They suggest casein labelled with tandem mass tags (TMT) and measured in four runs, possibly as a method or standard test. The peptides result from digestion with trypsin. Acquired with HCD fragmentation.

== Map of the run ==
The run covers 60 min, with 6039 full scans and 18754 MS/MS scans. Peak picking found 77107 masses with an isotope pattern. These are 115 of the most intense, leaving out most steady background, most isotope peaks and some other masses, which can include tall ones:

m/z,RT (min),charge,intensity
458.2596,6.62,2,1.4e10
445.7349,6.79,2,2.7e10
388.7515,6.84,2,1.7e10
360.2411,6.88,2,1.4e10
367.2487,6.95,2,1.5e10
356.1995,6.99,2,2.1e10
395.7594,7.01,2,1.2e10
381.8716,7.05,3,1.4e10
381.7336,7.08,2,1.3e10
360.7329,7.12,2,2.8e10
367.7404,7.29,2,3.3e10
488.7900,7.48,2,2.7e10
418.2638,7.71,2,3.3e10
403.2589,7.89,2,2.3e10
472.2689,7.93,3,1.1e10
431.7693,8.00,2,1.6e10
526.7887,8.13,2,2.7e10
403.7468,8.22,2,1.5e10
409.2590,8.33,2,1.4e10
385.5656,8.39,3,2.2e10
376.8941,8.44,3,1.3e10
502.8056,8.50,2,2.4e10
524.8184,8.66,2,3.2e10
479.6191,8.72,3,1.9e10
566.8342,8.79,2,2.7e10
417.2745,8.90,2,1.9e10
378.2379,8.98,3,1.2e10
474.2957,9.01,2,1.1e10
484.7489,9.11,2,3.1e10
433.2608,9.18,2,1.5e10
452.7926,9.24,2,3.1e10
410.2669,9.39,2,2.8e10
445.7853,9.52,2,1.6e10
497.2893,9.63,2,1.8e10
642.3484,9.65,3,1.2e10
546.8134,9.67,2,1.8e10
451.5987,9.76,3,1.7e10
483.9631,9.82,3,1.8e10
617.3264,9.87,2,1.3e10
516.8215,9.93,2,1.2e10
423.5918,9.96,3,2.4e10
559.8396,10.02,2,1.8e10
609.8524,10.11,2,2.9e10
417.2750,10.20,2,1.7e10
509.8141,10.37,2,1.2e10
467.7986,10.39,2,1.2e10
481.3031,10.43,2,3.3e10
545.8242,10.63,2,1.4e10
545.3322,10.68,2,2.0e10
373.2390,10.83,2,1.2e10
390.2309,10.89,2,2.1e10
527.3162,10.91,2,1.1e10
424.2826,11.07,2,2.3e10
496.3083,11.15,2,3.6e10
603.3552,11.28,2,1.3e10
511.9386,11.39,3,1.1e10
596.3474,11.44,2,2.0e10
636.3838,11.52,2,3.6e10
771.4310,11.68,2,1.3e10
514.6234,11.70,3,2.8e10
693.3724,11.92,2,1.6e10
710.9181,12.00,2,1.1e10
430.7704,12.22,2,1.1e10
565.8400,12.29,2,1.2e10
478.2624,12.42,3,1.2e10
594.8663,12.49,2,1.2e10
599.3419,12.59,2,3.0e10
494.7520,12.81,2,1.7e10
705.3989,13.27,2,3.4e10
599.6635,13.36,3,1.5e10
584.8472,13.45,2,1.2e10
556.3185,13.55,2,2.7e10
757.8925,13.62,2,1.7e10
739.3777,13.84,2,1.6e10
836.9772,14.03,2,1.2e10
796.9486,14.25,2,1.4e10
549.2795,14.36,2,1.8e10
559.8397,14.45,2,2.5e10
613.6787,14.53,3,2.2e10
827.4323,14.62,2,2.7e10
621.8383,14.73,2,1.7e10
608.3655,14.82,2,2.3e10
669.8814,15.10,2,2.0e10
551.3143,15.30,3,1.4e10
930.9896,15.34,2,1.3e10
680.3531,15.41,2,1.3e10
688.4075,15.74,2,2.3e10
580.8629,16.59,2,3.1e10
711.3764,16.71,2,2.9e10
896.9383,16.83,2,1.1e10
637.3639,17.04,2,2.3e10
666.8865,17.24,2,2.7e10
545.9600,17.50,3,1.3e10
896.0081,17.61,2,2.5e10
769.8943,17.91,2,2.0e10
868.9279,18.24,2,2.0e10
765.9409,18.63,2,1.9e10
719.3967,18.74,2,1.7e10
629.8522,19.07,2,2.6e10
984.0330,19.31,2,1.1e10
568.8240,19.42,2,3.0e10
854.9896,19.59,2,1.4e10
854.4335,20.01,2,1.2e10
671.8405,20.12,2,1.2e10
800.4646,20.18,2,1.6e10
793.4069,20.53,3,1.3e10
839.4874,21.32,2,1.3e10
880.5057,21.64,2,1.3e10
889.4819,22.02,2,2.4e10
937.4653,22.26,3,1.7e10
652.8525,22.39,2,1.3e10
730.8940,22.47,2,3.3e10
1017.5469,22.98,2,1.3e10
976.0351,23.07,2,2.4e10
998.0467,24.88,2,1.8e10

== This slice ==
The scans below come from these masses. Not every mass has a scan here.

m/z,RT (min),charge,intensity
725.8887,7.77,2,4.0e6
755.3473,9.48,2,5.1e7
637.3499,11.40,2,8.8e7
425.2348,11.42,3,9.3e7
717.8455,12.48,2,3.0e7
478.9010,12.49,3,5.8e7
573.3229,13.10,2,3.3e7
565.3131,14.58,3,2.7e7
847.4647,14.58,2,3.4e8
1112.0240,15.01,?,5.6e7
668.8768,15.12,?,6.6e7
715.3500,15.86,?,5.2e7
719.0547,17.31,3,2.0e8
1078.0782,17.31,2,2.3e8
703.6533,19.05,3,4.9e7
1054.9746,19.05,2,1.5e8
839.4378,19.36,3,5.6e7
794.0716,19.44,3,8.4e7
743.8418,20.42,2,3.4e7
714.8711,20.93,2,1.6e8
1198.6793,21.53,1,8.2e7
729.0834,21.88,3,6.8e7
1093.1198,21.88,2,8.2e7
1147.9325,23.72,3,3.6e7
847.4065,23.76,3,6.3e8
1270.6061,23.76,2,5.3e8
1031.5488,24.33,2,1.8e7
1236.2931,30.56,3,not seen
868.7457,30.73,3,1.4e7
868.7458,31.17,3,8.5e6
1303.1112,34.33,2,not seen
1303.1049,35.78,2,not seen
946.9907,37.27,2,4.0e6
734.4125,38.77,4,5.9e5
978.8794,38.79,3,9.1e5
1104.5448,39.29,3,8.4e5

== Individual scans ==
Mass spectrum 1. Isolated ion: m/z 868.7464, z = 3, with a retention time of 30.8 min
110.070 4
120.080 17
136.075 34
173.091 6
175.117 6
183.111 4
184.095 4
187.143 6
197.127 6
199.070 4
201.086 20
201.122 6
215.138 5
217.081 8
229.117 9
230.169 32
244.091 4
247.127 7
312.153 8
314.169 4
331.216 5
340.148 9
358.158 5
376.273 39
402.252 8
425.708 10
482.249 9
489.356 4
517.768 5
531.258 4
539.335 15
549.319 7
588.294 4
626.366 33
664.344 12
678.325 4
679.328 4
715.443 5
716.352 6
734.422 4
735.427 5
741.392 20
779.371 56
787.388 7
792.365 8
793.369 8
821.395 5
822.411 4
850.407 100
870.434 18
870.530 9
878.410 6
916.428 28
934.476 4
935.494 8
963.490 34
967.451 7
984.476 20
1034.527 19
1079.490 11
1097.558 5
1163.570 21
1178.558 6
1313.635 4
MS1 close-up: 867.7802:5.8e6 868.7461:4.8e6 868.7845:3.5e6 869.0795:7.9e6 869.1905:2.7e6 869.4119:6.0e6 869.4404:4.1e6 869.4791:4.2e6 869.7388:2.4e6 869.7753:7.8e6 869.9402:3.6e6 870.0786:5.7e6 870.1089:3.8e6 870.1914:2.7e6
Explained peaks: 175.117 = y1 +R, 531.258 = b3 +(+229.16)-DEG, 678.325 = b4 +F, 792.365 = b5 +N, 120.080 = immonium F, 136.075 = immonium Y, 230.169 = whole tag
Top candidate: (+229.16)-DEGFNITVGVDEETGFVYGGNR (possible, 60%)
Looks chimeric with: (+229.16)-TAFDEAIAELDTLNEDSYK(+229.16) (3+), giving 376.273 = y1, 402.252 = b2, 539.335 = y2, 549.319 = b3, 626.366 = y3, 664.344 = b4, 741.392 = y4, 870.434 = y5, 984.476 = y6, 1097.558 = y7, 1313.635 = y9

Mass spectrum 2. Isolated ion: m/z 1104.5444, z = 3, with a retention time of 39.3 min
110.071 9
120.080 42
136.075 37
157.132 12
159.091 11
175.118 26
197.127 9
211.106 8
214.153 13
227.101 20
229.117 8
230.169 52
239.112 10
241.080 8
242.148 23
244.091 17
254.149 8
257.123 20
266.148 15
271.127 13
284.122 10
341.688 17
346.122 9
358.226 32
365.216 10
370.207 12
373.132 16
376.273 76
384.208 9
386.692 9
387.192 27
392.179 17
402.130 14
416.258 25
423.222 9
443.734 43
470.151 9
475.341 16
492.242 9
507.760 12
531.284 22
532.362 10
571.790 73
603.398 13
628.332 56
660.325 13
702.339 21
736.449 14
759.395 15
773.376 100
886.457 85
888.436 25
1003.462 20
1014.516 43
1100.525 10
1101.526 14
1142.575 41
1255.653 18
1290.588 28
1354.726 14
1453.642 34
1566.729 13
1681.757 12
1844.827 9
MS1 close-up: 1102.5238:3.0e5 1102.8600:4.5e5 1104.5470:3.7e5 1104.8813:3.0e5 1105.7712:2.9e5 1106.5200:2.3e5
Explained peaks: 175.118 = y1 +R, 416.258 = y3 +QL, 531.284 = y4 +D, 266.148 = y4^2, 660.325 = y5 +E, 759.395 = y6 +V, 888.436 = y7 +E, 1003.462 = y8 +D, 1290.588 = y10 +WT, 1453.642 = y11 +Y, 1566.729 = y12 +I, 1681.757 = y13 +D, 1844.827 = y14 +Y, 358.226 = b1 +(+229.16)-Q, 702.339 = b4 +PSC(+57.02), 773.376 = b5 +A, 886.457 = b6 +L, 1014.516 = b7 +Q, 1142.575 = b8 +Q, 1255.653 = b9 +L, 1354.726 = b10 +V, 214.153 = internal LQ-CO, 229.117 = internal DI, 242.148 = internal LQ, 244.091 = internal DQ, 257.123 = internal QQ, 346.122 = internal TDE, 370.207 = internal LQQ, 373.132 = internal EDQ, 392.179 = internal LYD, 136.075 = immonium Y, 159.091 = immonium W, 230.169 = whole tag
Top candidate: (+229.16)-QPSC(+57.02)ALQQLVLYDIYWTDEVEDQLR (confident, 99%)

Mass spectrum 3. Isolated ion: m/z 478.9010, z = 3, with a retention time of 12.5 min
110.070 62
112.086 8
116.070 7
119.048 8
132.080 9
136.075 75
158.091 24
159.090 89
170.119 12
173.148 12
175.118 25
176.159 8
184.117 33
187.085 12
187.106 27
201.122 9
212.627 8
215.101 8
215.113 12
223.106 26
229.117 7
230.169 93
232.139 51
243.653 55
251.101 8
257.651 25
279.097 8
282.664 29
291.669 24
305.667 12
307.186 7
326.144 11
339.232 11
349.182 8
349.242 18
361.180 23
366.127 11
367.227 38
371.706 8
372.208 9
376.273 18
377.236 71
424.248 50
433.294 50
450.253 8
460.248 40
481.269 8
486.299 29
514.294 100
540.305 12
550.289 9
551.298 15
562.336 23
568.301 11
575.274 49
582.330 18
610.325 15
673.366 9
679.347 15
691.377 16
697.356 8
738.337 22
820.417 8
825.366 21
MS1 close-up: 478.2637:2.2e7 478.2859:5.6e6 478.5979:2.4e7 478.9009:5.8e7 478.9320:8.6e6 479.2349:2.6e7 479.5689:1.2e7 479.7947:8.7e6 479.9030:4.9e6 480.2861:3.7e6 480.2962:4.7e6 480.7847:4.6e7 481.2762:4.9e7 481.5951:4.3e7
Explained peaks: 175.118 = y1 +R, 232.139 = y2 +G, 361.180 = y3 +E, 460.248 = y4 +V, 575.274 = y5 +D, 738.337 = y6 +Y, 825.366 = y7 +S, 367.227 = b1 +(+229.16)-H, 184.117 = b1^2, 424.248 = b2 +G, 212.627 = b2^2, 610.325 = b3 +W, 305.667 = b3^2, 697.356 = b4 +S, 349.182 = b4^2, 158.091 = y1-NH3, 215.113 = y2-NH3, 679.347 = b4-H2O, 339.232 = a1, 582.330 = a3, 187.106 = internal DV-CO, 201.122 = internal VE-CO, 215.101 = internal DV, 223.106 = internal SY-CO, 229.117 = internal VE, 251.101 = internal SY, 279.097 = internal YD, 366.127 = internal SYD, 110.070 = immonium H, 112.086 = immonium R-NH3, 136.075 = immonium Y, 159.090 = immonium W, 230.169 = whole tag
Top candidate: (+229.16)-HGWSYDVEGR (confident, 99%)

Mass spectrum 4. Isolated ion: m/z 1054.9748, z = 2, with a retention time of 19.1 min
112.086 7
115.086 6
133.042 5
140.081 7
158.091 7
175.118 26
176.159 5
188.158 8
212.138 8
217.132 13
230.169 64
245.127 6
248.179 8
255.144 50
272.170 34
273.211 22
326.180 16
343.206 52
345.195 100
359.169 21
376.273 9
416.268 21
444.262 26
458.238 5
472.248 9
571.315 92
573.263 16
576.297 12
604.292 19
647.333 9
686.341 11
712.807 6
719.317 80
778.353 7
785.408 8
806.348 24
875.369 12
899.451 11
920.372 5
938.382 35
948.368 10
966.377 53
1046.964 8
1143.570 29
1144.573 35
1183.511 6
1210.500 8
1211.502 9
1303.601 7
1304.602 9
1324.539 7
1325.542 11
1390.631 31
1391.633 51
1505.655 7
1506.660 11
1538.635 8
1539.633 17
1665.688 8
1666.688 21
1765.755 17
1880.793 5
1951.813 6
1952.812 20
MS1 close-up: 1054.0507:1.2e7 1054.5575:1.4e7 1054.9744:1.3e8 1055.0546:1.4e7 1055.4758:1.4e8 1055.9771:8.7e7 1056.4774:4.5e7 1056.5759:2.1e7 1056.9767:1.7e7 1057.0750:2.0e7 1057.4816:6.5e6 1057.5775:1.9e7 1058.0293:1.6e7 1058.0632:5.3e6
Explained peaks: 175.118 = y1 +R, 272.170 = y2 +P, 343.206 = y3 +A, 472.248 = y4 +E, 571.315 = y5 +V, 686.341 = y6 +D, 785.408 = y7 +V, 899.451 = y8 +N, 1143.570 = y10 +PF, 1303.601 = y11 +C(+57.02), 1390.631 = y12 +S, 1505.655 = y13 +D, 1665.688 = y14 +C(+57.02), 345.195 = b1 +(+229.16)-D, 444.262 = b2 +V, 604.292 = b3 +C(+57.02), 719.317 = b4 +D, 806.348 = b5 +S, 966.377 = b6 +C(+57.02), 1210.500 = b8 +PF, 1324.539 = b9 +N, 1538.635 = b11 +VD, 158.091 = y1-NH3, 255.144 = y2-NH3, 326.180 = y3-NH3, 948.368 = b6-H2O, 416.268 = a2, 576.297 = a3, 778.353 = a5, 938.382 = a6, 217.132 = internal PF-CO, 245.127 = internal PF, 359.169 = internal PFN, 458.238 = internal PFNV, 573.263 = internal PFNVD, 112.086 = immonium R-NH3, 133.042 = immonium C(cam), 230.169 = whole tag, 1144.573 = y10 iso1, 1211.502 = b8 iso1, 1304.602 = y11 iso1, 1325.542 = b9 iso1, 1391.633 = y12 iso1, 1506.660 = y13 iso1
Top candidate: (+229.16)-DVC(+57.02)DSC(+57.02)PFNVDVEAPR (confident, 99%)

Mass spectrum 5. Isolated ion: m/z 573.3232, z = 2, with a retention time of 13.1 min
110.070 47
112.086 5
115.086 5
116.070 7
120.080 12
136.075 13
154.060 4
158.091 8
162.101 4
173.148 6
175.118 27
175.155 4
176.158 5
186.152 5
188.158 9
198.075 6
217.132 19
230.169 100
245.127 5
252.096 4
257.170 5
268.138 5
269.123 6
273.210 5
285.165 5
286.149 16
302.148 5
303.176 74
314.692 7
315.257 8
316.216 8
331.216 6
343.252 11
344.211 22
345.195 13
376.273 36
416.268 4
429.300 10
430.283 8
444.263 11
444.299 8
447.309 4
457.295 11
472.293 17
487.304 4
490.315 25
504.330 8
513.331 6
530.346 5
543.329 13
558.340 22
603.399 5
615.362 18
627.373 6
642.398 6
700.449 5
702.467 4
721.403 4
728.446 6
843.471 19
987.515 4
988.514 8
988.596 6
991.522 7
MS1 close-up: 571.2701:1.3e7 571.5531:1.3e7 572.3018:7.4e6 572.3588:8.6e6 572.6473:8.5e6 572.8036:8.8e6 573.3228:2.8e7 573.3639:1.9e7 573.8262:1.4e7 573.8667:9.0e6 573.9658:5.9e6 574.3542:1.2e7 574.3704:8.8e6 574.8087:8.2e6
Explained peaks: 175.118 = y1 +R, 303.176 = y2 +Q, 344.211 = b1 +(+229.16)-N, 457.295 = b2 +L, 558.340 = b3 +T, 615.362 = b4 +G, 728.446 = b5 +L, 843.471 = b6 +N(+0.98), 158.091 = y1-NH3, 285.165 = y2-H2O, 286.149 = y2-NH3, 316.216 = a1, 429.300 = a2, 530.346 = a3, 700.449 = a5, 112.086 = immonium R-NH3, 230.169 = whole tag
Top candidate: (+229.16)-NLTGLN(+0.98)QR (confident, 99%)

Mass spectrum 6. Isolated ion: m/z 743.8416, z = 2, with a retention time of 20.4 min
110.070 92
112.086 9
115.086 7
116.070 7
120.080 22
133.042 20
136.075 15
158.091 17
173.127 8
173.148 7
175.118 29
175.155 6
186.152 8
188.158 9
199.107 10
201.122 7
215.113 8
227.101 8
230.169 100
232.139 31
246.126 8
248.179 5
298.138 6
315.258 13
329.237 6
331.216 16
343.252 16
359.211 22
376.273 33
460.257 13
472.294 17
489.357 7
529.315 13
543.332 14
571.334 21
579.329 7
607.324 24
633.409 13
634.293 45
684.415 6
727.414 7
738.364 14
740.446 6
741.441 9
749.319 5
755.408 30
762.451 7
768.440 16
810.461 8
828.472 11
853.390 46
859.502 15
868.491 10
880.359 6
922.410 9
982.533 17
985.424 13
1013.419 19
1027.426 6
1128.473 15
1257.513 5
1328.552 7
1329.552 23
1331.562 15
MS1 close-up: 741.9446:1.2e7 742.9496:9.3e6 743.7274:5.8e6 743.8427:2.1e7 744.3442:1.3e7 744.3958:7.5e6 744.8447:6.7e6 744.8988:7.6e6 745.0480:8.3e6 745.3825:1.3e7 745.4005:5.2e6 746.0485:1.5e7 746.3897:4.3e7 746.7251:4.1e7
Explained peaks: 175.118 = y1 +R, 232.139 = y2 +G, 634.293 = y5 +C(+57.02)LE, 749.319 = y6 +D, 880.359 = y7 +M, 1027.426 = y8 +F, 1128.473 = y9 +T, 359.211 = b1 +(+229.16)-E, 460.257 = b2 +T, 607.324 = b3 +F, 738.364 = b4 +M, 853.390 = b5 +D, 1013.419 = b6 +C(+57.02), 158.091 = y1-NH3, 215.113 = y2-NH3, 331.216 = a1, 579.329 = a3, 985.424 = a6, 112.086 = immonium R-NH3, 120.080 = immonium F, 133.042 = immonium C(cam), 230.169 = whole tag
Top candidate: (+229.16)-ETFMDC(+57.02)LEGR (confident, 99%)

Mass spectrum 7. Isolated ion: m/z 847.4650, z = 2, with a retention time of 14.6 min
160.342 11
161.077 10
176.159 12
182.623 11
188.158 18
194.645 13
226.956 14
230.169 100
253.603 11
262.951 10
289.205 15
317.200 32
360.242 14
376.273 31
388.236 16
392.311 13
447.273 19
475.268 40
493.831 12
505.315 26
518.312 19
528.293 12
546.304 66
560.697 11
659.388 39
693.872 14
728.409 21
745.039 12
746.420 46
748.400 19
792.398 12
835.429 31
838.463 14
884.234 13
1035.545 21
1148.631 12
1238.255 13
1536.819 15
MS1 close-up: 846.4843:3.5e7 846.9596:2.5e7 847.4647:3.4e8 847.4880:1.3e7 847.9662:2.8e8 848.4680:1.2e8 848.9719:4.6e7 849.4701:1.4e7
Explained peaks: 376.273 = y1 +K(+229.16), 505.315 = y2 +E, 748.400 = y5 +GGE, 835.429 = y6 +S, 1035.545 = y8 +SI, 1148.631 = y9 +L, 317.200 = b1 +(+229.16)-S, 388.236 = b2 +A, 475.268 = b3 +S, 546.304 = b4 +A, 659.388 = b5 +L, 746.420 = b6 +S, 528.293 = b4-H2O, 728.409 = b6-H2O, 289.205 = a1, 360.242 = a2, 447.273 = a3, 518.312 = a4, 838.463 = prec-H2O^2, 230.169 = whole tag
Top candidate: (+229.16)-SASALSISGGEEK(+229.16) (confident, 99%)

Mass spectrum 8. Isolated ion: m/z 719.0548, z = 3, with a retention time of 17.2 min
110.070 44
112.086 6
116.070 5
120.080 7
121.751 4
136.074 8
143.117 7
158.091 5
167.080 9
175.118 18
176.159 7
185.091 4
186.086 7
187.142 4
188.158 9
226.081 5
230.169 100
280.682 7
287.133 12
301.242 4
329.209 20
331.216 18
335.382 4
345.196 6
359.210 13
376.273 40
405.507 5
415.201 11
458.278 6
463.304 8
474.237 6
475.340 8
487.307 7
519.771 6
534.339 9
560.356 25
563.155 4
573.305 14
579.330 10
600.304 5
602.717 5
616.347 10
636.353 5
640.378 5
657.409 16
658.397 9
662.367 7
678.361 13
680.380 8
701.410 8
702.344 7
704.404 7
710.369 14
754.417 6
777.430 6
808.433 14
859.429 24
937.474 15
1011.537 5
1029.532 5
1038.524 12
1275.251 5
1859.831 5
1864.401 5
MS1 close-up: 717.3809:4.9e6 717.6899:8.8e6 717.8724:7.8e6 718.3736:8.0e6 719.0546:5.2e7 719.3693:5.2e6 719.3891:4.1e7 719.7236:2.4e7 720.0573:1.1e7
Explained peaks: 376.273 = y1 +K(+229.16), 463.304 = y2 +S, 560.356 = y3 +P, 280.682 = y3^2, 657.409 = y4 +P, 329.209 = y4^2, 487.307 = b3 +(+229.16)-VSA, 616.347 = b4 +E, 859.429 = b6 +NE, 1029.532 = b8 +IG, 640.378 = y4-NH3, 301.242 = a1, 230.169 = whole tag
Top candidate: (+229.16)-VSAENEIGIGDPSPPSK(+229.16) (confident, 99%)

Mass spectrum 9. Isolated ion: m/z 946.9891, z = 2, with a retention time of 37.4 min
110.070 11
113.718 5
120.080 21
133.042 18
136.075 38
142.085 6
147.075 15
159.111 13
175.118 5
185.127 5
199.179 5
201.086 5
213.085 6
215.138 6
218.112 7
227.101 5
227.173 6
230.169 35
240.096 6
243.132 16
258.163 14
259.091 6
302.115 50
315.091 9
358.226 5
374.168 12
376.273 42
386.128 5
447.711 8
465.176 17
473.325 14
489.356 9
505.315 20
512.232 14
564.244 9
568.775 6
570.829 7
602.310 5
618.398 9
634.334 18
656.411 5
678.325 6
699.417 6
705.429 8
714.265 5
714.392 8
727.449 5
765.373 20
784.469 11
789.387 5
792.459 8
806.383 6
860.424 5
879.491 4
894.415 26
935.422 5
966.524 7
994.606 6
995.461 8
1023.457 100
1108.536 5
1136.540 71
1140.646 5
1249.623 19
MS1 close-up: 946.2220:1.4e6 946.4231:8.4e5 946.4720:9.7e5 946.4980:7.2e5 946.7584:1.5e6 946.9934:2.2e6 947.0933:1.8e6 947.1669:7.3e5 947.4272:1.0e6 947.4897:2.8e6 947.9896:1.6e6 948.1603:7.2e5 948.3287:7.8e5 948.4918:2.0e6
Explained peaks: 147.075 = y1 +Q, 218.112 = y2 +A, 358.226 = b1 +(+229.16)-Q, 634.334 = b3 +FE, 765.373 = b4 +M, 894.415 = b5 +E, 1023.457 = b6 +E, 1136.540 = b7 +L, 1249.623 = b8 +I, 201.086 = y2-NH3, 995.461 = a6, 120.080 = immonium F, 230.169 = whole tag
Top candidate: (+229.16)-QFEMEELILELAAQ (confident, 99%)

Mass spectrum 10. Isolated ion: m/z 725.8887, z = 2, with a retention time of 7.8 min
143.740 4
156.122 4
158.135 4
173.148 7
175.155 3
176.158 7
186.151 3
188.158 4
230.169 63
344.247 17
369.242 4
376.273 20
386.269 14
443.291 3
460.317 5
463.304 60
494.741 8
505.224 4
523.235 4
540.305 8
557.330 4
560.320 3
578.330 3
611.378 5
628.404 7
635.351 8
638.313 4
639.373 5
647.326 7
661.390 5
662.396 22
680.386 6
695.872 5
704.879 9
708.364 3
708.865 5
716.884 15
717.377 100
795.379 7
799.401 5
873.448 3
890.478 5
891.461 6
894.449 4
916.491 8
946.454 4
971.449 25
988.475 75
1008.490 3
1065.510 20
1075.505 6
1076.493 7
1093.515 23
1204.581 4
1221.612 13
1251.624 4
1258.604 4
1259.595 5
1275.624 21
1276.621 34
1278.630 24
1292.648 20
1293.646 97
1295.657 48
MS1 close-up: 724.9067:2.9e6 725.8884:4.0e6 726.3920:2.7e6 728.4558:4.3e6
Explained peaks: 376.273 = y1 +K(+229.16), 463.304 = y2 +S, 578.330 = y3 +D, 635.351 = y4 +G, 795.379 = y5 +C(+57.02), 894.449 = y6 +V, 1008.490 = y7 +N, 1065.510 = y8 +G, 386.269 = b1 +(+229.16)-R, 443.291 = b2 +G, 557.330 = b3 +N, 873.448 = b6 +VC(+57.02)G, 988.475 = b7 +D, 494.741 = b7^2, 1075.505 = b8 +S, 560.320 = y3-H2O, 540.305 = b3-NH3, 639.373 = b4-NH3, 799.401 = b5-NH3, 971.449 = b7-NH3, 716.884 = prec-H2O^2, 717.377 = prec-NH3^2, 230.169 = whole tag
Top candidate: (+229.16)-RGNVC(+57.02)GDSK(+229.16) (confident, 99%)

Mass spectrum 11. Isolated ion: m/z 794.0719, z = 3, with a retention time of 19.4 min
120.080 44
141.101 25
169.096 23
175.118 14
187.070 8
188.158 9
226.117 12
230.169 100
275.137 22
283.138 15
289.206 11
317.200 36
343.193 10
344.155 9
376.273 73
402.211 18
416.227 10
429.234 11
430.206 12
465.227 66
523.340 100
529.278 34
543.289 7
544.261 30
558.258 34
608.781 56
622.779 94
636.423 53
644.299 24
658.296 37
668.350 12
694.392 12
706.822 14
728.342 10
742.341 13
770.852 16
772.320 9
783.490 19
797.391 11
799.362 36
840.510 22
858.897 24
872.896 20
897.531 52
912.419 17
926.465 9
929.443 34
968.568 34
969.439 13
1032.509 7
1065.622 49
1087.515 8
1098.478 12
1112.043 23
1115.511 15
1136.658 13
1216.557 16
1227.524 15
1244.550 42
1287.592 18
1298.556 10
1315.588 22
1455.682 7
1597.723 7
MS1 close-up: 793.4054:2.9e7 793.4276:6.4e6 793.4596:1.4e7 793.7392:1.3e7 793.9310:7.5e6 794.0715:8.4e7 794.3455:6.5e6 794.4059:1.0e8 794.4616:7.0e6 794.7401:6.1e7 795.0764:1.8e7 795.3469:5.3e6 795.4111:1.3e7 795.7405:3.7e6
Explained peaks: 376.273 = y1 +K(+229.16), 523.340 = y2 +F, 636.423 = y3 +L, 783.490 = y4 +F, 840.510 = y5 +G, 897.531 = y6 +G, 968.568 = y7 +A, 1065.622 = y8 +P, 1136.658 = y9 +A, 926.465 = y15^2, 1032.509 = y17^2 +PD, 317.200 = b1 +(+229.16)-S, 529.278 = b3 +PD, 343.193 = b4^2 +R, 929.443 = b6 +ED, 465.227 = b6^2, 1115.511 = b8 +GE, 558.258 = b8^2, 1244.550 = b9 +E, 622.779 = b9^2, 1315.588 = b10 +A, 658.296 = b10^2, 706.822 = b11^2 +P, 742.341 = b12^2 +A, 770.852 = b13^2 +G, 1597.723 = b14 +G, 799.362 = b14^2, 872.896 = b15^2 +F, 668.350 = b4-NH3, 797.391 = b5-NH3, 912.419 = b6-NH3, 969.439 = b7-NH3, 1098.478 = b8-NH3, 1227.524 = b9-NH3, 1298.556 = b10-NH3, 289.206 = a1, 1087.515 = a8, 1216.557 = a9, 1287.592 = a10, 141.101 = internal AP-CO, 169.096 = internal AP, 187.070 = internal GE, 226.117 = internal PAG, 283.138 = internal PAGG, 430.206 = internal PAGGF, 543.289 = internal PAGGFL, 120.080 = immonium F, 230.169 = whole tag
Top candidate: (+229.16)-SPDREDGEEAPAGGFLFK(+229.16) (confident, 99%)

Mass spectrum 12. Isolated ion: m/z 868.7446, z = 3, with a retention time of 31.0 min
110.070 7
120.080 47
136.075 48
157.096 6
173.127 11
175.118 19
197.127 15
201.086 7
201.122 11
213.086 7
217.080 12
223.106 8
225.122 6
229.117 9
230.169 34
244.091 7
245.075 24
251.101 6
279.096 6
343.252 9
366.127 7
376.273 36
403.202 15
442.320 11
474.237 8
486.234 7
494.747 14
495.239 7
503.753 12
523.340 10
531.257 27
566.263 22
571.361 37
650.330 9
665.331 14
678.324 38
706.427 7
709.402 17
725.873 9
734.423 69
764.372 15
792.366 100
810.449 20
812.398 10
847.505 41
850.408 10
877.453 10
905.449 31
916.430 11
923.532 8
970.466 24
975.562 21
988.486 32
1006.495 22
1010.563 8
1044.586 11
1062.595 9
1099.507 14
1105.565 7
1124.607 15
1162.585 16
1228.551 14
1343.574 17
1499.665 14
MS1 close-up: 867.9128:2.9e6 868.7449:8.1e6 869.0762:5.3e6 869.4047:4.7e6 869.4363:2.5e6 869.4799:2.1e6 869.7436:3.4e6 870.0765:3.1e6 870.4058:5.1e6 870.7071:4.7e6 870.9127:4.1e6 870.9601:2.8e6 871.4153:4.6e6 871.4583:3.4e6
Explained peaks: 175.118 = y1 +R, 403.202 = y4 +GGN, 566.263 = y5 +Y, 665.331 = y6 +V, 812.398 = y7 +F, 970.466 = y9 +TG, 1099.507 = y10 +E, 1228.551 = y11 +E, 1343.574 = y12 +D, 1499.665 = y14 +GV, 474.237 = b2 +(+229.16)-DE, 531.257 = b3 +G, 678.324 = b4 +F, 792.366 = b5 +N, 905.449 = b6 +I, 1006.495 = b7 +T, 1105.565 = b8 +V, 1162.585 = b9 +G, 988.486 = b7-H2O, 650.330 = a4, 764.372 = a5, 877.453 = a6, 157.096 = internal VG, 173.127 = internal TV-CO, 201.122 = internal TV, 217.080 = internal DE-CO, 245.075 = internal DE, 120.080 = immonium F, 136.075 = immonium Y, 230.169 = whole tag
Top candidate: (+229.16)-DEGFNITVGVDEETGFVYGGNR (confident, 99%)

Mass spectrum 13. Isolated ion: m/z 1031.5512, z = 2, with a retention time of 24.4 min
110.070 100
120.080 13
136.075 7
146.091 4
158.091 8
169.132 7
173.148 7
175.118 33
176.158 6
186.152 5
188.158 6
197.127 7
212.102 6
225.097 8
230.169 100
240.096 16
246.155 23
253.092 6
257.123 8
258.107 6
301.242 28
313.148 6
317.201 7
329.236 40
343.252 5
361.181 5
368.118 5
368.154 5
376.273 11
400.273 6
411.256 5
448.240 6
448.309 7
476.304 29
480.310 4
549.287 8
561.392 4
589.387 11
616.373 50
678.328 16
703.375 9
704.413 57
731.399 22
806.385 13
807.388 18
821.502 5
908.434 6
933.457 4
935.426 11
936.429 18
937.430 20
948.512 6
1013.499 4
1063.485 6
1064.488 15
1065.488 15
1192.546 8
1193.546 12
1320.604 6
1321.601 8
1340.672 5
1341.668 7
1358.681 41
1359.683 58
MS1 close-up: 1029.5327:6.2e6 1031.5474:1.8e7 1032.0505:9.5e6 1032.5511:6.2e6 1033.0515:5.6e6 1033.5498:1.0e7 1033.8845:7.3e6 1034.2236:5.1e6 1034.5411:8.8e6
Explained peaks: 175.118 = y1 +R, 616.373 = y6, 731.399 = y7 +D, 933.457 = y9 +SD, 1358.681 = y13, 329.236 = b1 +(+229.16)-V, 476.304 = b2 +F, 589.387 = b3 +L, 704.413 = b4 +D, 158.091 = y1-NH3, 1340.672 = y13-H2O, 301.242 = a1, 448.309 = a2, 561.392 = a3, 313.148 = internal PNT, 120.080 = immonium F, 230.169 = whole tag, 1341.668 = y13-H2O iso1, 1359.683 = y13 iso1
Top candidate: (+229.16)-VFLDPNTLSDDGTVALR (confident, 99%)

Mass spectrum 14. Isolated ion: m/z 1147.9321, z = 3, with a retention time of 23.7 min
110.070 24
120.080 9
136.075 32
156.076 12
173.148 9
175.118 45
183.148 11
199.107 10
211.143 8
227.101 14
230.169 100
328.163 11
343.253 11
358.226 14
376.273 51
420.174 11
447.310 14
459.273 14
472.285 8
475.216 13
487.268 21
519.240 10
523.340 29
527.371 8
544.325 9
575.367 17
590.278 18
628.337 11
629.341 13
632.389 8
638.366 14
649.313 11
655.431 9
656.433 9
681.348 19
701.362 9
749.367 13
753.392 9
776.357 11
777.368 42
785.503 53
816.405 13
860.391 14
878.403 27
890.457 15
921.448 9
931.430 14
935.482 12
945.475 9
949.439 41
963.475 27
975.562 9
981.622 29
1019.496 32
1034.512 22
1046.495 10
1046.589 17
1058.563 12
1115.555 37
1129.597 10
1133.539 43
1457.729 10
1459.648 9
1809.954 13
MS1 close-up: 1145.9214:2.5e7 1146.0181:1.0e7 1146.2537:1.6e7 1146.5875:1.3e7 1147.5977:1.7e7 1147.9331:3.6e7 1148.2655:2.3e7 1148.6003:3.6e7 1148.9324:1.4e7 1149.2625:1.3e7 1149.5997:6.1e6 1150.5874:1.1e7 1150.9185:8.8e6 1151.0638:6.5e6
Explained peaks: 376.273 = y1 +K(+229.16), 447.310 = y2 +A, 575.367 = y3 +Q, 785.503 = y5 +PI, 981.622 = y7 +PV, 649.313 = b4, 777.368 = b5 +Q, 890.457 = b6 +L, 1019.496 = b7 +E, 1133.539 = b8 +N, 475.216 = internal EPTF, 120.080 = immonium F, 230.169 = whole tag
Top candidate: (+229.16)-STC(+57.02)AQLENPSVETLPEPTFEPVPIQAK(+229.16) via the M+1 peak (probable, 90%)

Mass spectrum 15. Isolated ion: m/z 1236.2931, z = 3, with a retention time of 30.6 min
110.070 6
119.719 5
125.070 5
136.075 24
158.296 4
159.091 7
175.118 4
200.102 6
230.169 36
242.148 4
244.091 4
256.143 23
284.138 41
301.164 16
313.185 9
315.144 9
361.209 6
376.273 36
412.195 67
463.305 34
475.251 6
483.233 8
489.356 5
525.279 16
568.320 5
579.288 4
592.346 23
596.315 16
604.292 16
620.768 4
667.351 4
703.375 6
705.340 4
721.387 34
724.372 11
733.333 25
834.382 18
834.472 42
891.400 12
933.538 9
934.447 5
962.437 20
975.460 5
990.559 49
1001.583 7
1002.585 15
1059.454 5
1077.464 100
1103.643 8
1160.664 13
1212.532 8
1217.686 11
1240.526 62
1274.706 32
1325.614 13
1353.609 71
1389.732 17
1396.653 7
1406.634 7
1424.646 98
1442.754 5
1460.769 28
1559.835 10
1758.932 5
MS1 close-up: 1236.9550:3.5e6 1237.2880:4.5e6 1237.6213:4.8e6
Explained peaks: 376.273 = y1 +K(+229.16), 463.305 = y2 +S, 592.346 = y3 +E, 721.387 = y4 +E, 834.472 = y5 +I, 933.538 = y6 +V, 990.559 = y7 +G, 1103.643 = y8 +L, 1160.664 = y9 +G, 1217.686 = y10 +G, 1274.706 = y11 +G, 1389.732 = y12 +D, 1460.769 = y13 +A, 1559.835 = y14 +V, 1758.932 = y16 +AQ, 361.209 = b1 +(+229.16)-M, 475.251 = b2 +N, 604.292 = b3 +E, 733.333 = b4 +E, 834.382 = b5 +T, 891.400 = b6 +G, 962.437 = b7 +A, 1077.464 = b8 +D, 1240.526 = b9 +Y, 1353.609 = b10 +L, 1424.646 = b11 +A, 703.375 = y4-H2O, 1442.754 = y13-H2O, 1059.454 = b8-H2O, 1406.634 = b11-H2O, 705.340 = a4, 934.447 = a7, 1212.532 = a9, 1325.614 = a10, 1396.653 = a11, 200.102 = internal AQ, 242.148 = internal QL, 244.091 = internal NE, 256.143 = internal PW-CO, 284.138 = internal PW, 313.185 = internal QLA, 315.144 = internal WQ, 412.195 = internal PWQ, 483.233 = internal APWQ, 525.279 = internal PWQL, 596.315 = internal PWQLA, 724.372 = internal PWQLAQ, 136.075 = immonium Y, 159.091 = immonium W, 230.169 = whole tag
Top candidate: (+229.16)-MNEETGADYLAPWQLAQVADGGGLGVIEESK(+229.16) (probable, 90%)

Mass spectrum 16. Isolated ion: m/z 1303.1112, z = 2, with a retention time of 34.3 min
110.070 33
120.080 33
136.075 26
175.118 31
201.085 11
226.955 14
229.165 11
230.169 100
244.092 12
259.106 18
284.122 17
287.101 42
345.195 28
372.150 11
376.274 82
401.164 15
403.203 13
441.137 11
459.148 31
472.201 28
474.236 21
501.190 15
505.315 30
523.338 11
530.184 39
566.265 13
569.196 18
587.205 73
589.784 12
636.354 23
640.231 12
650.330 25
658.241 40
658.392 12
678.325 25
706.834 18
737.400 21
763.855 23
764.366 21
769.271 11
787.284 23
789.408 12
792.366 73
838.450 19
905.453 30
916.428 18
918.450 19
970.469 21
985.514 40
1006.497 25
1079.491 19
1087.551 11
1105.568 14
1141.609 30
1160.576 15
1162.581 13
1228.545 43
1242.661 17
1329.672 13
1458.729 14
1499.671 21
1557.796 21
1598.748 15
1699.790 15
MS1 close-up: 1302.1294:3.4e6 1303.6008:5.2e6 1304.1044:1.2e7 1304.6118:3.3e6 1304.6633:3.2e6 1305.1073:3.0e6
Explained peaks: 175.118 = y1 +R, 403.203 = y4 +GGN, 566.265 = y5 +Y, 970.469 = y9, 1228.545 = y11 +EE, 1499.671 = y14 +GVD, 1598.748 = y15 +V, 1699.790 = y16 +T, 345.195 = b1 +(+229.16)-D, 474.236 = b2 +E, 678.325 = b4 +GF, 792.366 = b5 +N, 905.453 = b6 +I, 1006.497 = b7 +T, 1105.568 = b8 +V, 1162.581 = b9 +G, 1087.551 = b8-H2O, 650.330 = a4, 401.164 = internal GVDE, 120.080 = immonium F, 136.075 = immonium Y, 230.169 = whole tag
Top candidate: (+229.16)-DEGFNITVGVDEETGFVYGGNR via the M+1 peak (confident, 99%)

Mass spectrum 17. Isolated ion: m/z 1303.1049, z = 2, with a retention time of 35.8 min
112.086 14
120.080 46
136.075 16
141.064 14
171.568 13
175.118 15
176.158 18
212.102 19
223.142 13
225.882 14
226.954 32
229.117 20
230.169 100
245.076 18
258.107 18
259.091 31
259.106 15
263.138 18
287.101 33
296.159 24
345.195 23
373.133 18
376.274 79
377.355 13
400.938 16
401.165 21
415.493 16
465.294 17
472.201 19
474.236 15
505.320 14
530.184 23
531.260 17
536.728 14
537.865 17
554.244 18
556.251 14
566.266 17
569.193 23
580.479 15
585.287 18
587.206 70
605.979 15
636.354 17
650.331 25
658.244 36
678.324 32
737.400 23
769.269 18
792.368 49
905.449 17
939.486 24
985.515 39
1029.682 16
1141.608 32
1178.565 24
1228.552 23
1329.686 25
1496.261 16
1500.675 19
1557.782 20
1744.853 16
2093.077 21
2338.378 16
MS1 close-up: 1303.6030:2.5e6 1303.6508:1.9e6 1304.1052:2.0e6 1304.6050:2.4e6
Explained peaks: 175.118 = y1 +R, 566.266 = y5, 1228.552 = y11, 345.195 = b1 +(+229.16)-D, 474.236 = b2 +E, 531.260 = b3 +G, 678.324 = b4 +F, 792.368 = b5 +N, 905.449 = b6 +I, 650.331 = a4, 112.086 = immonium R-NH3, 120.080 = immonium F, 136.075 = immonium Y, 230.169 = whole tag
Top candidate: (+229.16)-DEGFNITVGVDEETGFVYGGNR via the M+1 peak (likely, 80%)

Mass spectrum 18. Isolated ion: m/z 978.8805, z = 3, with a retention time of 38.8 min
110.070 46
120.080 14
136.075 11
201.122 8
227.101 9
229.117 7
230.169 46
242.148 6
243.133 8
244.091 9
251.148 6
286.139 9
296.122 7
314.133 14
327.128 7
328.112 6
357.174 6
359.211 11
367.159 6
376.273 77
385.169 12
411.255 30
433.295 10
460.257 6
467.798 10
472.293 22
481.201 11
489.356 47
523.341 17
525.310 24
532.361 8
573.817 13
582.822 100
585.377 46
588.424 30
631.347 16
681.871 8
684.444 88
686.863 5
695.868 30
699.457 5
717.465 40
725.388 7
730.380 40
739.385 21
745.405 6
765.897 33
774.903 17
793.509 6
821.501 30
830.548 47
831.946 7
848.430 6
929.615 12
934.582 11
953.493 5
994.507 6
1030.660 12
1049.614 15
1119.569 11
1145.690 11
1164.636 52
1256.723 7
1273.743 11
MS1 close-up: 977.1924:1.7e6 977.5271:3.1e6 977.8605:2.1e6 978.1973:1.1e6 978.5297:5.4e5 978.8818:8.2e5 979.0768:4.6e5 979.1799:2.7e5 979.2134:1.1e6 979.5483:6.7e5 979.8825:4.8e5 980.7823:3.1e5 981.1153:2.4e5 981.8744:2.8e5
Explained peaks: 376.273 = y1 +K(+229.16), 489.356 = y2 +L, 588.424 = y3 +V, 717.465 = y4 +E, 830.548 = y5 +L, 929.615 = y6 +V, 1030.660 = y7 +T, 1145.690 = y8 +D, 1273.743 = y9 +Q, 359.211 = b1 +(+229.16)-E, 472.293 = b2 +L, 585.377 = b3 +L, 684.444 = b4 +V, 821.501 = b5 +H, 411.255 = b5^2, 934.582 = b6 +L, 467.798 = b6^2, 1049.614 = b7 +D, 525.310 = b7^2, 1164.636 = b8 +D, 582.822 = b8^2, 631.347 = b9^2 +P, 695.868 = b10^2 +E, 739.385 = b11^2 +S, 774.903 = b12^2 +A, 699.457 = y4-H2O, 1256.723 = y9-NH3, 573.817 = b8-H2O^2, 686.863 = b10-H2O^2, 730.380 = b11-H2O^2, 765.897 = b12-H2O^2, 994.507 = b16-H2O^2, 793.509 = a5, 201.122 = internal TV, 227.101 = internal PE, 229.117 = internal LD, 242.148 = internal IQ, 243.133 = internal LE, 244.091 = internal QD, 251.148 = internal HL, 296.122 = internal PES-H2O, 314.133 = internal PES, 328.112 = internal DDP, 357.174 = internal IQD, 385.169 = internal PESA, 481.201 = internal HLDD, 110.070 = immonium H, 230.169 = whole tag
Top candidate: (+229.16)-ELLVHLDDPESAIQDTVLEVLK(+229.16) (confident, 99%)

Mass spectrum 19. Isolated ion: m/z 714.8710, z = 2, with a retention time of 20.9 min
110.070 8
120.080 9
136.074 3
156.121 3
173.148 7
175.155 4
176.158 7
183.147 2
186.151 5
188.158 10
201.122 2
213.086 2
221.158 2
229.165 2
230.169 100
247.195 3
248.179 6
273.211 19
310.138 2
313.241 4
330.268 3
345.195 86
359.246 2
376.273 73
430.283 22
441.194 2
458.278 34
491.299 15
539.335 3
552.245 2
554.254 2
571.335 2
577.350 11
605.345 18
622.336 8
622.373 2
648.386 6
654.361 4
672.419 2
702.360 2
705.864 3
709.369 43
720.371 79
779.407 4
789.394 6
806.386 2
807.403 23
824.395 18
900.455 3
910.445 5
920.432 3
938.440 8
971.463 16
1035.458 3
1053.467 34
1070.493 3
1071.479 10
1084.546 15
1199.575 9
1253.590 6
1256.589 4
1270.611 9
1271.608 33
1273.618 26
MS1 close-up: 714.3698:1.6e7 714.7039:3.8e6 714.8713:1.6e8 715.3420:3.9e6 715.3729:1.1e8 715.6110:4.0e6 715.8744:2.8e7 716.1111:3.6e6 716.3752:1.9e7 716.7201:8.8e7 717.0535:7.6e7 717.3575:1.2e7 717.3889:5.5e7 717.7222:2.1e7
Explained peaks: 376.273 = y1 +K(+229.16), 491.299 = y2 +D, 622.336 = y3 +M, 709.369 = y4 +S, 824.395 = y5 +D, 971.463 = y6 +F, 1084.546 = y7 +L, 345.195 = b1 +(+229.16)-D, 458.278 = b2 +L, 605.345 = b3 +F, 720.371 = b4 +D, 807.403 = b5 +S, 938.440 = b6 +M, 1053.467 = b7 +D, 359.246 = y1-NH3, 806.386 = y5-H2O, 702.360 = b4-H2O, 789.394 = b5-H2O, 920.432 = b6-H2O, 1035.458 = b7-H2O, 430.283 = a2, 577.350 = a3, 779.407 = a5, 910.445 = a6, 705.864 = prec-H2O^2, 120.080 = immonium F, 230.169 = whole tag
Top candidate: (+229.16)-DLFDSMDK(+229.16) (confident, 99%)

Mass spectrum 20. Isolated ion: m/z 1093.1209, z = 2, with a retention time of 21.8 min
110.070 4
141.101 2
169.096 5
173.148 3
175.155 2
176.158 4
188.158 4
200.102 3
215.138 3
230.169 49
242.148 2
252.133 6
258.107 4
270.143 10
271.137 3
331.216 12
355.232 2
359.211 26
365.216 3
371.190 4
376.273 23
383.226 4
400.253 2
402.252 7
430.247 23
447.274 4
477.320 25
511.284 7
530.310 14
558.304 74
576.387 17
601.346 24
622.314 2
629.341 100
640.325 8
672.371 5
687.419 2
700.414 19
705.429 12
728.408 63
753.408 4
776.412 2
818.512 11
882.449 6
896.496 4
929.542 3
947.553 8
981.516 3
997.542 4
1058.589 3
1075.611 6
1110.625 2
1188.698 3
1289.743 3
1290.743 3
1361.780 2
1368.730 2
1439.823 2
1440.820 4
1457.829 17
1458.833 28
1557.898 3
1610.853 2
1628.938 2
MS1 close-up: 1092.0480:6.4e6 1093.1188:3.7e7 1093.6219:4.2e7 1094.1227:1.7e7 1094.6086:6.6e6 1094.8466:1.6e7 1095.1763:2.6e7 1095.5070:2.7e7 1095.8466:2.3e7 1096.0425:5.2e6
Explained peaks: 376.273 = y1 +K(+229.16), 477.320 = y2 +T, 576.387 = y3 +V, 705.429 = y4 +E, 818.512 = y5 +L, 947.553 = y6 +E, 1075.611 = y7 +Q, 1188.698 = y8 +L, 1289.743 = y9 +T, 1457.829 = y11 +PA, 359.211 = b1 +(+229.16)-E, 430.247 = b2 +A, 558.304 = b3 +Q, 629.341 = b4 +A, 728.408 = b5 +V, 896.496 = b7 +PA, 997.542 = b8 +T, 1110.625 = b9 +L, 687.419 = y4-H2O, 929.542 = y6-H2O, 1058.589 = y7-NH3, 1439.823 = y11-H2O, 331.216 = a1, 402.252 = a2, 530.310 = a3, 601.346 = a4, 700.414 = a5, 141.101 = internal PA-CO, 169.096 = internal PA, 200.102 = internal AQ, 215.138 = internal TL, 242.148 = internal LQ, 252.133 = internal PAT-H2O, 258.107 = internal QE, 270.143 = internal PAT, 271.137 = internal AQA, 371.190 = internal LQE, 383.226 = internal PATL, 511.284 = internal PATLQ, 640.325 = internal PATLQE, 230.169 = whole tag, 1290.743 = y9 iso1, 1458.833 = y11 iso1
Top candidate: (+229.16)-EAQAVPATLQELEVTK(+229.16) (confident, 99%)

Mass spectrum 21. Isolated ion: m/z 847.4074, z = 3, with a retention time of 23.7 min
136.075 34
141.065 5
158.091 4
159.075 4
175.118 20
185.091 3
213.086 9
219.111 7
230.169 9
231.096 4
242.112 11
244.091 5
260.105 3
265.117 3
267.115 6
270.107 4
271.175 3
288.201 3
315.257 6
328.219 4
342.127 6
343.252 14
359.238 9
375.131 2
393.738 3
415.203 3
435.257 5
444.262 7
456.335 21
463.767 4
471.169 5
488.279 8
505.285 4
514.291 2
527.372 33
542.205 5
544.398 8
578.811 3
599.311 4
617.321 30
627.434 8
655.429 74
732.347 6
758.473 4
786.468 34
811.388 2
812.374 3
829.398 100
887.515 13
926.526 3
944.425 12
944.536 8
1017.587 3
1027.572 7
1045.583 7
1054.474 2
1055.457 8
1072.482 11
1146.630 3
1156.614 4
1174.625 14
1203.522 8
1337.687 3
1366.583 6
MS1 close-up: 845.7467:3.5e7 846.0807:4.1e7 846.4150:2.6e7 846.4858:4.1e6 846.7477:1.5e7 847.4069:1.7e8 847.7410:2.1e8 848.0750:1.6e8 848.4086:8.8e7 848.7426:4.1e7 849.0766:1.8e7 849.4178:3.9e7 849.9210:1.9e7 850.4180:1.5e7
Explained peaks: 175.118 = y1 +R, 288.201 = y2 +L, 359.238 = y3 +A, 488.279 = y4 +E, 617.321 = y5 +E, 732.347 = y6 +D, 829.398 = y7 +P, 415.203 = y7^2, 944.425 = y8 +D, 1072.482 = y9 +Q, 1203.522 = y10 +M, 1366.583 = y11 +Y, 343.252 = b1 +(+229.16)-I, 456.335 = b2 +L, 527.372 = b3 +A, 655.429 = b4 +Q, 786.468 = b5 +M, 887.515 = b6 +T, 944.536 = b7 +G, 1045.583 = b8 +T, 1174.625 = b9 +E, 1337.687 = b10 +Y, 158.091 = y1-NH3, 271.175 = y2-NH3, 599.311 = y5-H2O, 811.388 = y7-H2O, 812.374 = y7-NH3, 1054.474 = y9-H2O, 1055.457 = y9-NH3, 926.526 = b7-H2O, 1027.572 = b8-H2O, 1156.614 = b9-H2O, 315.257 = a1, 627.434 = a4, 758.473 = a5, 1017.587 = a8, 1146.630 = a9, 141.065 = internal TG-H2O, 159.075 = internal TG, 185.091 = internal DP-CO, 213.086 = internal DP, 231.096 = internal TE, 244.091 = internal QD, 260.105 = internal QM, 342.127 = internal PDE, 375.131 = internal MQD, 471.169 = internal PDEE, 542.205 = internal PDEEA, 136.075 = immonium Y, 230.169 = whole tag
Top candidate: (+229.16)-ILAQMTGTEYMQDPDEEALR (confident, 99%)

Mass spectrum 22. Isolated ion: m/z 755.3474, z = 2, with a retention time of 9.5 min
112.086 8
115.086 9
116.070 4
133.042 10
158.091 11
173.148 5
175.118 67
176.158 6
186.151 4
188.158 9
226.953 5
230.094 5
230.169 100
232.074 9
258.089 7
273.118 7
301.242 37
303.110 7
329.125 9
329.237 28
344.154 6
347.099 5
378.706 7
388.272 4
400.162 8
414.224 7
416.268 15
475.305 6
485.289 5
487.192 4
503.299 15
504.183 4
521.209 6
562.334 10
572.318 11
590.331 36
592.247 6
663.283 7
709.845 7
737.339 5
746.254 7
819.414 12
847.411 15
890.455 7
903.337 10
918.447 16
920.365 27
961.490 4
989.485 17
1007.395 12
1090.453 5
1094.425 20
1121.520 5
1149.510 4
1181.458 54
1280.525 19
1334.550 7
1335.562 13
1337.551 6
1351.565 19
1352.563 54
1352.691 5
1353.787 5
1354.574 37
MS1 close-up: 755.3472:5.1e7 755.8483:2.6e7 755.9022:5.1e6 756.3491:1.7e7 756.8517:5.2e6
Explained peaks: 175.118 = y1 +R, 521.209 = y4 +C(+57.02)AD, 592.247 = y5 +A, 663.283 = y6 +A, 920.365 = y8 +PC(+57.02), 1007.395 = y9 +S, 1094.425 = y10 +S, 1181.458 = y11 +S, 329.237 = b1 +(+229.16)-V, 416.268 = b2 +S, 503.299 = b3 +S, 590.331 = b4 +S, 847.411 = b6 +PC(+57.02), 918.447 = b7 +A, 989.485 = b8 +A, 1149.510 = b9 +C(+57.02), 158.091 = y1-NH3, 273.118 = y2-NH3, 344.154 = y3-NH3, 504.183 = y4-NH3, 903.337 = y8-NH3, 485.289 = b3-H2O, 572.318 = b4-H2O, 301.242 = a1, 388.272 = a2, 475.305 = a3, 562.334 = a4, 819.414 = a6, 890.455 = a7, 961.490 = a8, 1121.520 = a9, 230.094 = internal PC(+57.02)-CO, 232.074 = internal C(+57.02)A, 258.089 = internal PC(+57.02), 303.110 = internal C(+57.02)AA, 329.125 = internal PC(+57.02)A, 347.099 = internal C(+57.02)AD, 400.162 = internal PC(+57.02)AA, 112.086 = immonium R-NH3, 133.042 = immonium C(cam), 230.169 = whole tag
Top candidate: (+229.16)-VSSSPC(+57.02)AAC(+57.02)ADR (confident, 99%)

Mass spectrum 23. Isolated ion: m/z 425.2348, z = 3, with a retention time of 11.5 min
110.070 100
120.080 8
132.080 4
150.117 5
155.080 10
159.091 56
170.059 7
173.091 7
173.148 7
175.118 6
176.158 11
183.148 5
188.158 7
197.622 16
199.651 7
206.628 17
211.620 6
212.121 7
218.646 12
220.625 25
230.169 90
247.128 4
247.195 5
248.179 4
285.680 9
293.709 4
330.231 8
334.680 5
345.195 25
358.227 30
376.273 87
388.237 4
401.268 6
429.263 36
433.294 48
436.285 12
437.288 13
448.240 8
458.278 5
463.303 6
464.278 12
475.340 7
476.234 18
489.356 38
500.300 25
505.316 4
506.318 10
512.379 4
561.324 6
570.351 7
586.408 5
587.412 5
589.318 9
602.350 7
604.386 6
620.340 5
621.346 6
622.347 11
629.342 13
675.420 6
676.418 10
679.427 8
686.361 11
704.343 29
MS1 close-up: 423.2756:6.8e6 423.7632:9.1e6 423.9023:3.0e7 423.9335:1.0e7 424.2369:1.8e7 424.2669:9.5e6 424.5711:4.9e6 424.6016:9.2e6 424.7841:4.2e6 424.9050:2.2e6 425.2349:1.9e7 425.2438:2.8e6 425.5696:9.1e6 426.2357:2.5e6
Explained peaks: 376.273 = y1 +K(+229.16), 433.294 = y2 +G, 570.351 = y3 +H, 285.680 = y3^2, 345.195 = b1 +(+229.16)-D, 476.234 = b2 +M, 589.318 = b3 +L, 704.343 = b4 +D, 334.680 = y4-NH3^2, 448.240 = a2, 561.324 = a3, 110.070 = immonium H, 230.169 = whole tag
Top candidate: (+229.16)-DMLDHGK(+229.16) (confident, 98%)

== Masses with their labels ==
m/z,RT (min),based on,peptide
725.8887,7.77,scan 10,(+229.16)-RGNVC(+57.02)GDSK(+229.16)
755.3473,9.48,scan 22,(+229.16)-VSSSPC(+57.02)AAC(+57.02)ADR
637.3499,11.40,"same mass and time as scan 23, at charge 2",(+229.16)-DMLDHGK(+229.16)
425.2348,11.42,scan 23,(+229.16)-DMLDHGK(+229.16)
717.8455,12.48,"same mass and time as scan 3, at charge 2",(+229.16)-HGWSYDVEGR
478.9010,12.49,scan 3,(+229.16)-HGWSYDVEGR
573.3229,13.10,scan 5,(+229.16)-NLTGLN(+0.98)QR
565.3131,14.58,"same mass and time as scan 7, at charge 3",(+229.16)-SASALSISGGEEK(+229.16)
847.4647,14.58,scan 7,(+229.16)-SASALSISGGEEK(+229.16)
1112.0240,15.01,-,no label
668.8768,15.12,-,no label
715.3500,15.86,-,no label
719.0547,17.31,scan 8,(+229.16)-VSAENEIGIGDPSPPSK(+229.16)
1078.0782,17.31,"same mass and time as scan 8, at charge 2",(+229.16)-VSAENEIGIGDPSPPSK(+229.16)
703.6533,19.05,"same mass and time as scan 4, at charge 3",(+229.16)-DVC(+57.02)DSC(+57.02)PFNVDVEAPR
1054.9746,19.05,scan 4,(+229.16)-DVC(+57.02)DSC(+57.02)PFNVDVEAPR
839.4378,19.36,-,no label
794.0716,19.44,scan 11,(+229.16)-SPDREDGEEAPAGGFLFK(+229.16)
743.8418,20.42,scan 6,(+229.16)-ETFMDC(+57.02)LEGR
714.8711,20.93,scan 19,(+229.16)-DLFDSMDK(+229.16)
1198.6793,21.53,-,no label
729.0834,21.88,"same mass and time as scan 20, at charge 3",(+229.16)-EAQAVPATLQELEVTK(+229.16)
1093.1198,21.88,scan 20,(+229.16)-EAQAVPATLQELEVTK(+229.16)
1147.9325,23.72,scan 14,(+229.16)-STC(+57.02)AQLENPSVETLPEPTFEPVPIQAK(+229.16) via the M+1 peak
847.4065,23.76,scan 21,(+229.16)-ILAQMTGTEYMQDPDEEALR
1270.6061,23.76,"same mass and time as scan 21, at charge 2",(+229.16)-ILAQMTGTEYMQDPDEEALR
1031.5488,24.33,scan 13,(+229.16)-VFLDPNTLSDDGTVALR
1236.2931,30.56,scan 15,(+229.16)-MNEETGADYLAPWQLAQVADGGGLGVIEESK(+229.16)
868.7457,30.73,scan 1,(+229.16)-DEGFNITVGVDEETGFVYGGNR (uncertain)
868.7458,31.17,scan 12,(+229.16)-DEGFNITVGVDEETGFVYGGNR
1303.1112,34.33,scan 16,(+229.16)-DEGFNITVGVDEETGFVYGGNR via the M+1 peak
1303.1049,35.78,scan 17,(+229.16)-DEGFNITVGVDEETGFVYGGNR via the M+1 peak (uncertain)
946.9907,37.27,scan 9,(+229.16)-QFEMEELILELAAQ
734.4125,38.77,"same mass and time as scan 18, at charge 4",(+229.16)-ELLVHLDDPESAIQDTVLEVLK(+229.16)
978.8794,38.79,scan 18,(+229.16)-ELLVHLDDPESAIQDTVLEVLK(+229.16)
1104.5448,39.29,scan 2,(+229.16)-QPSC(+57.02)ALQQLVLYDIYWTDEVEDQLR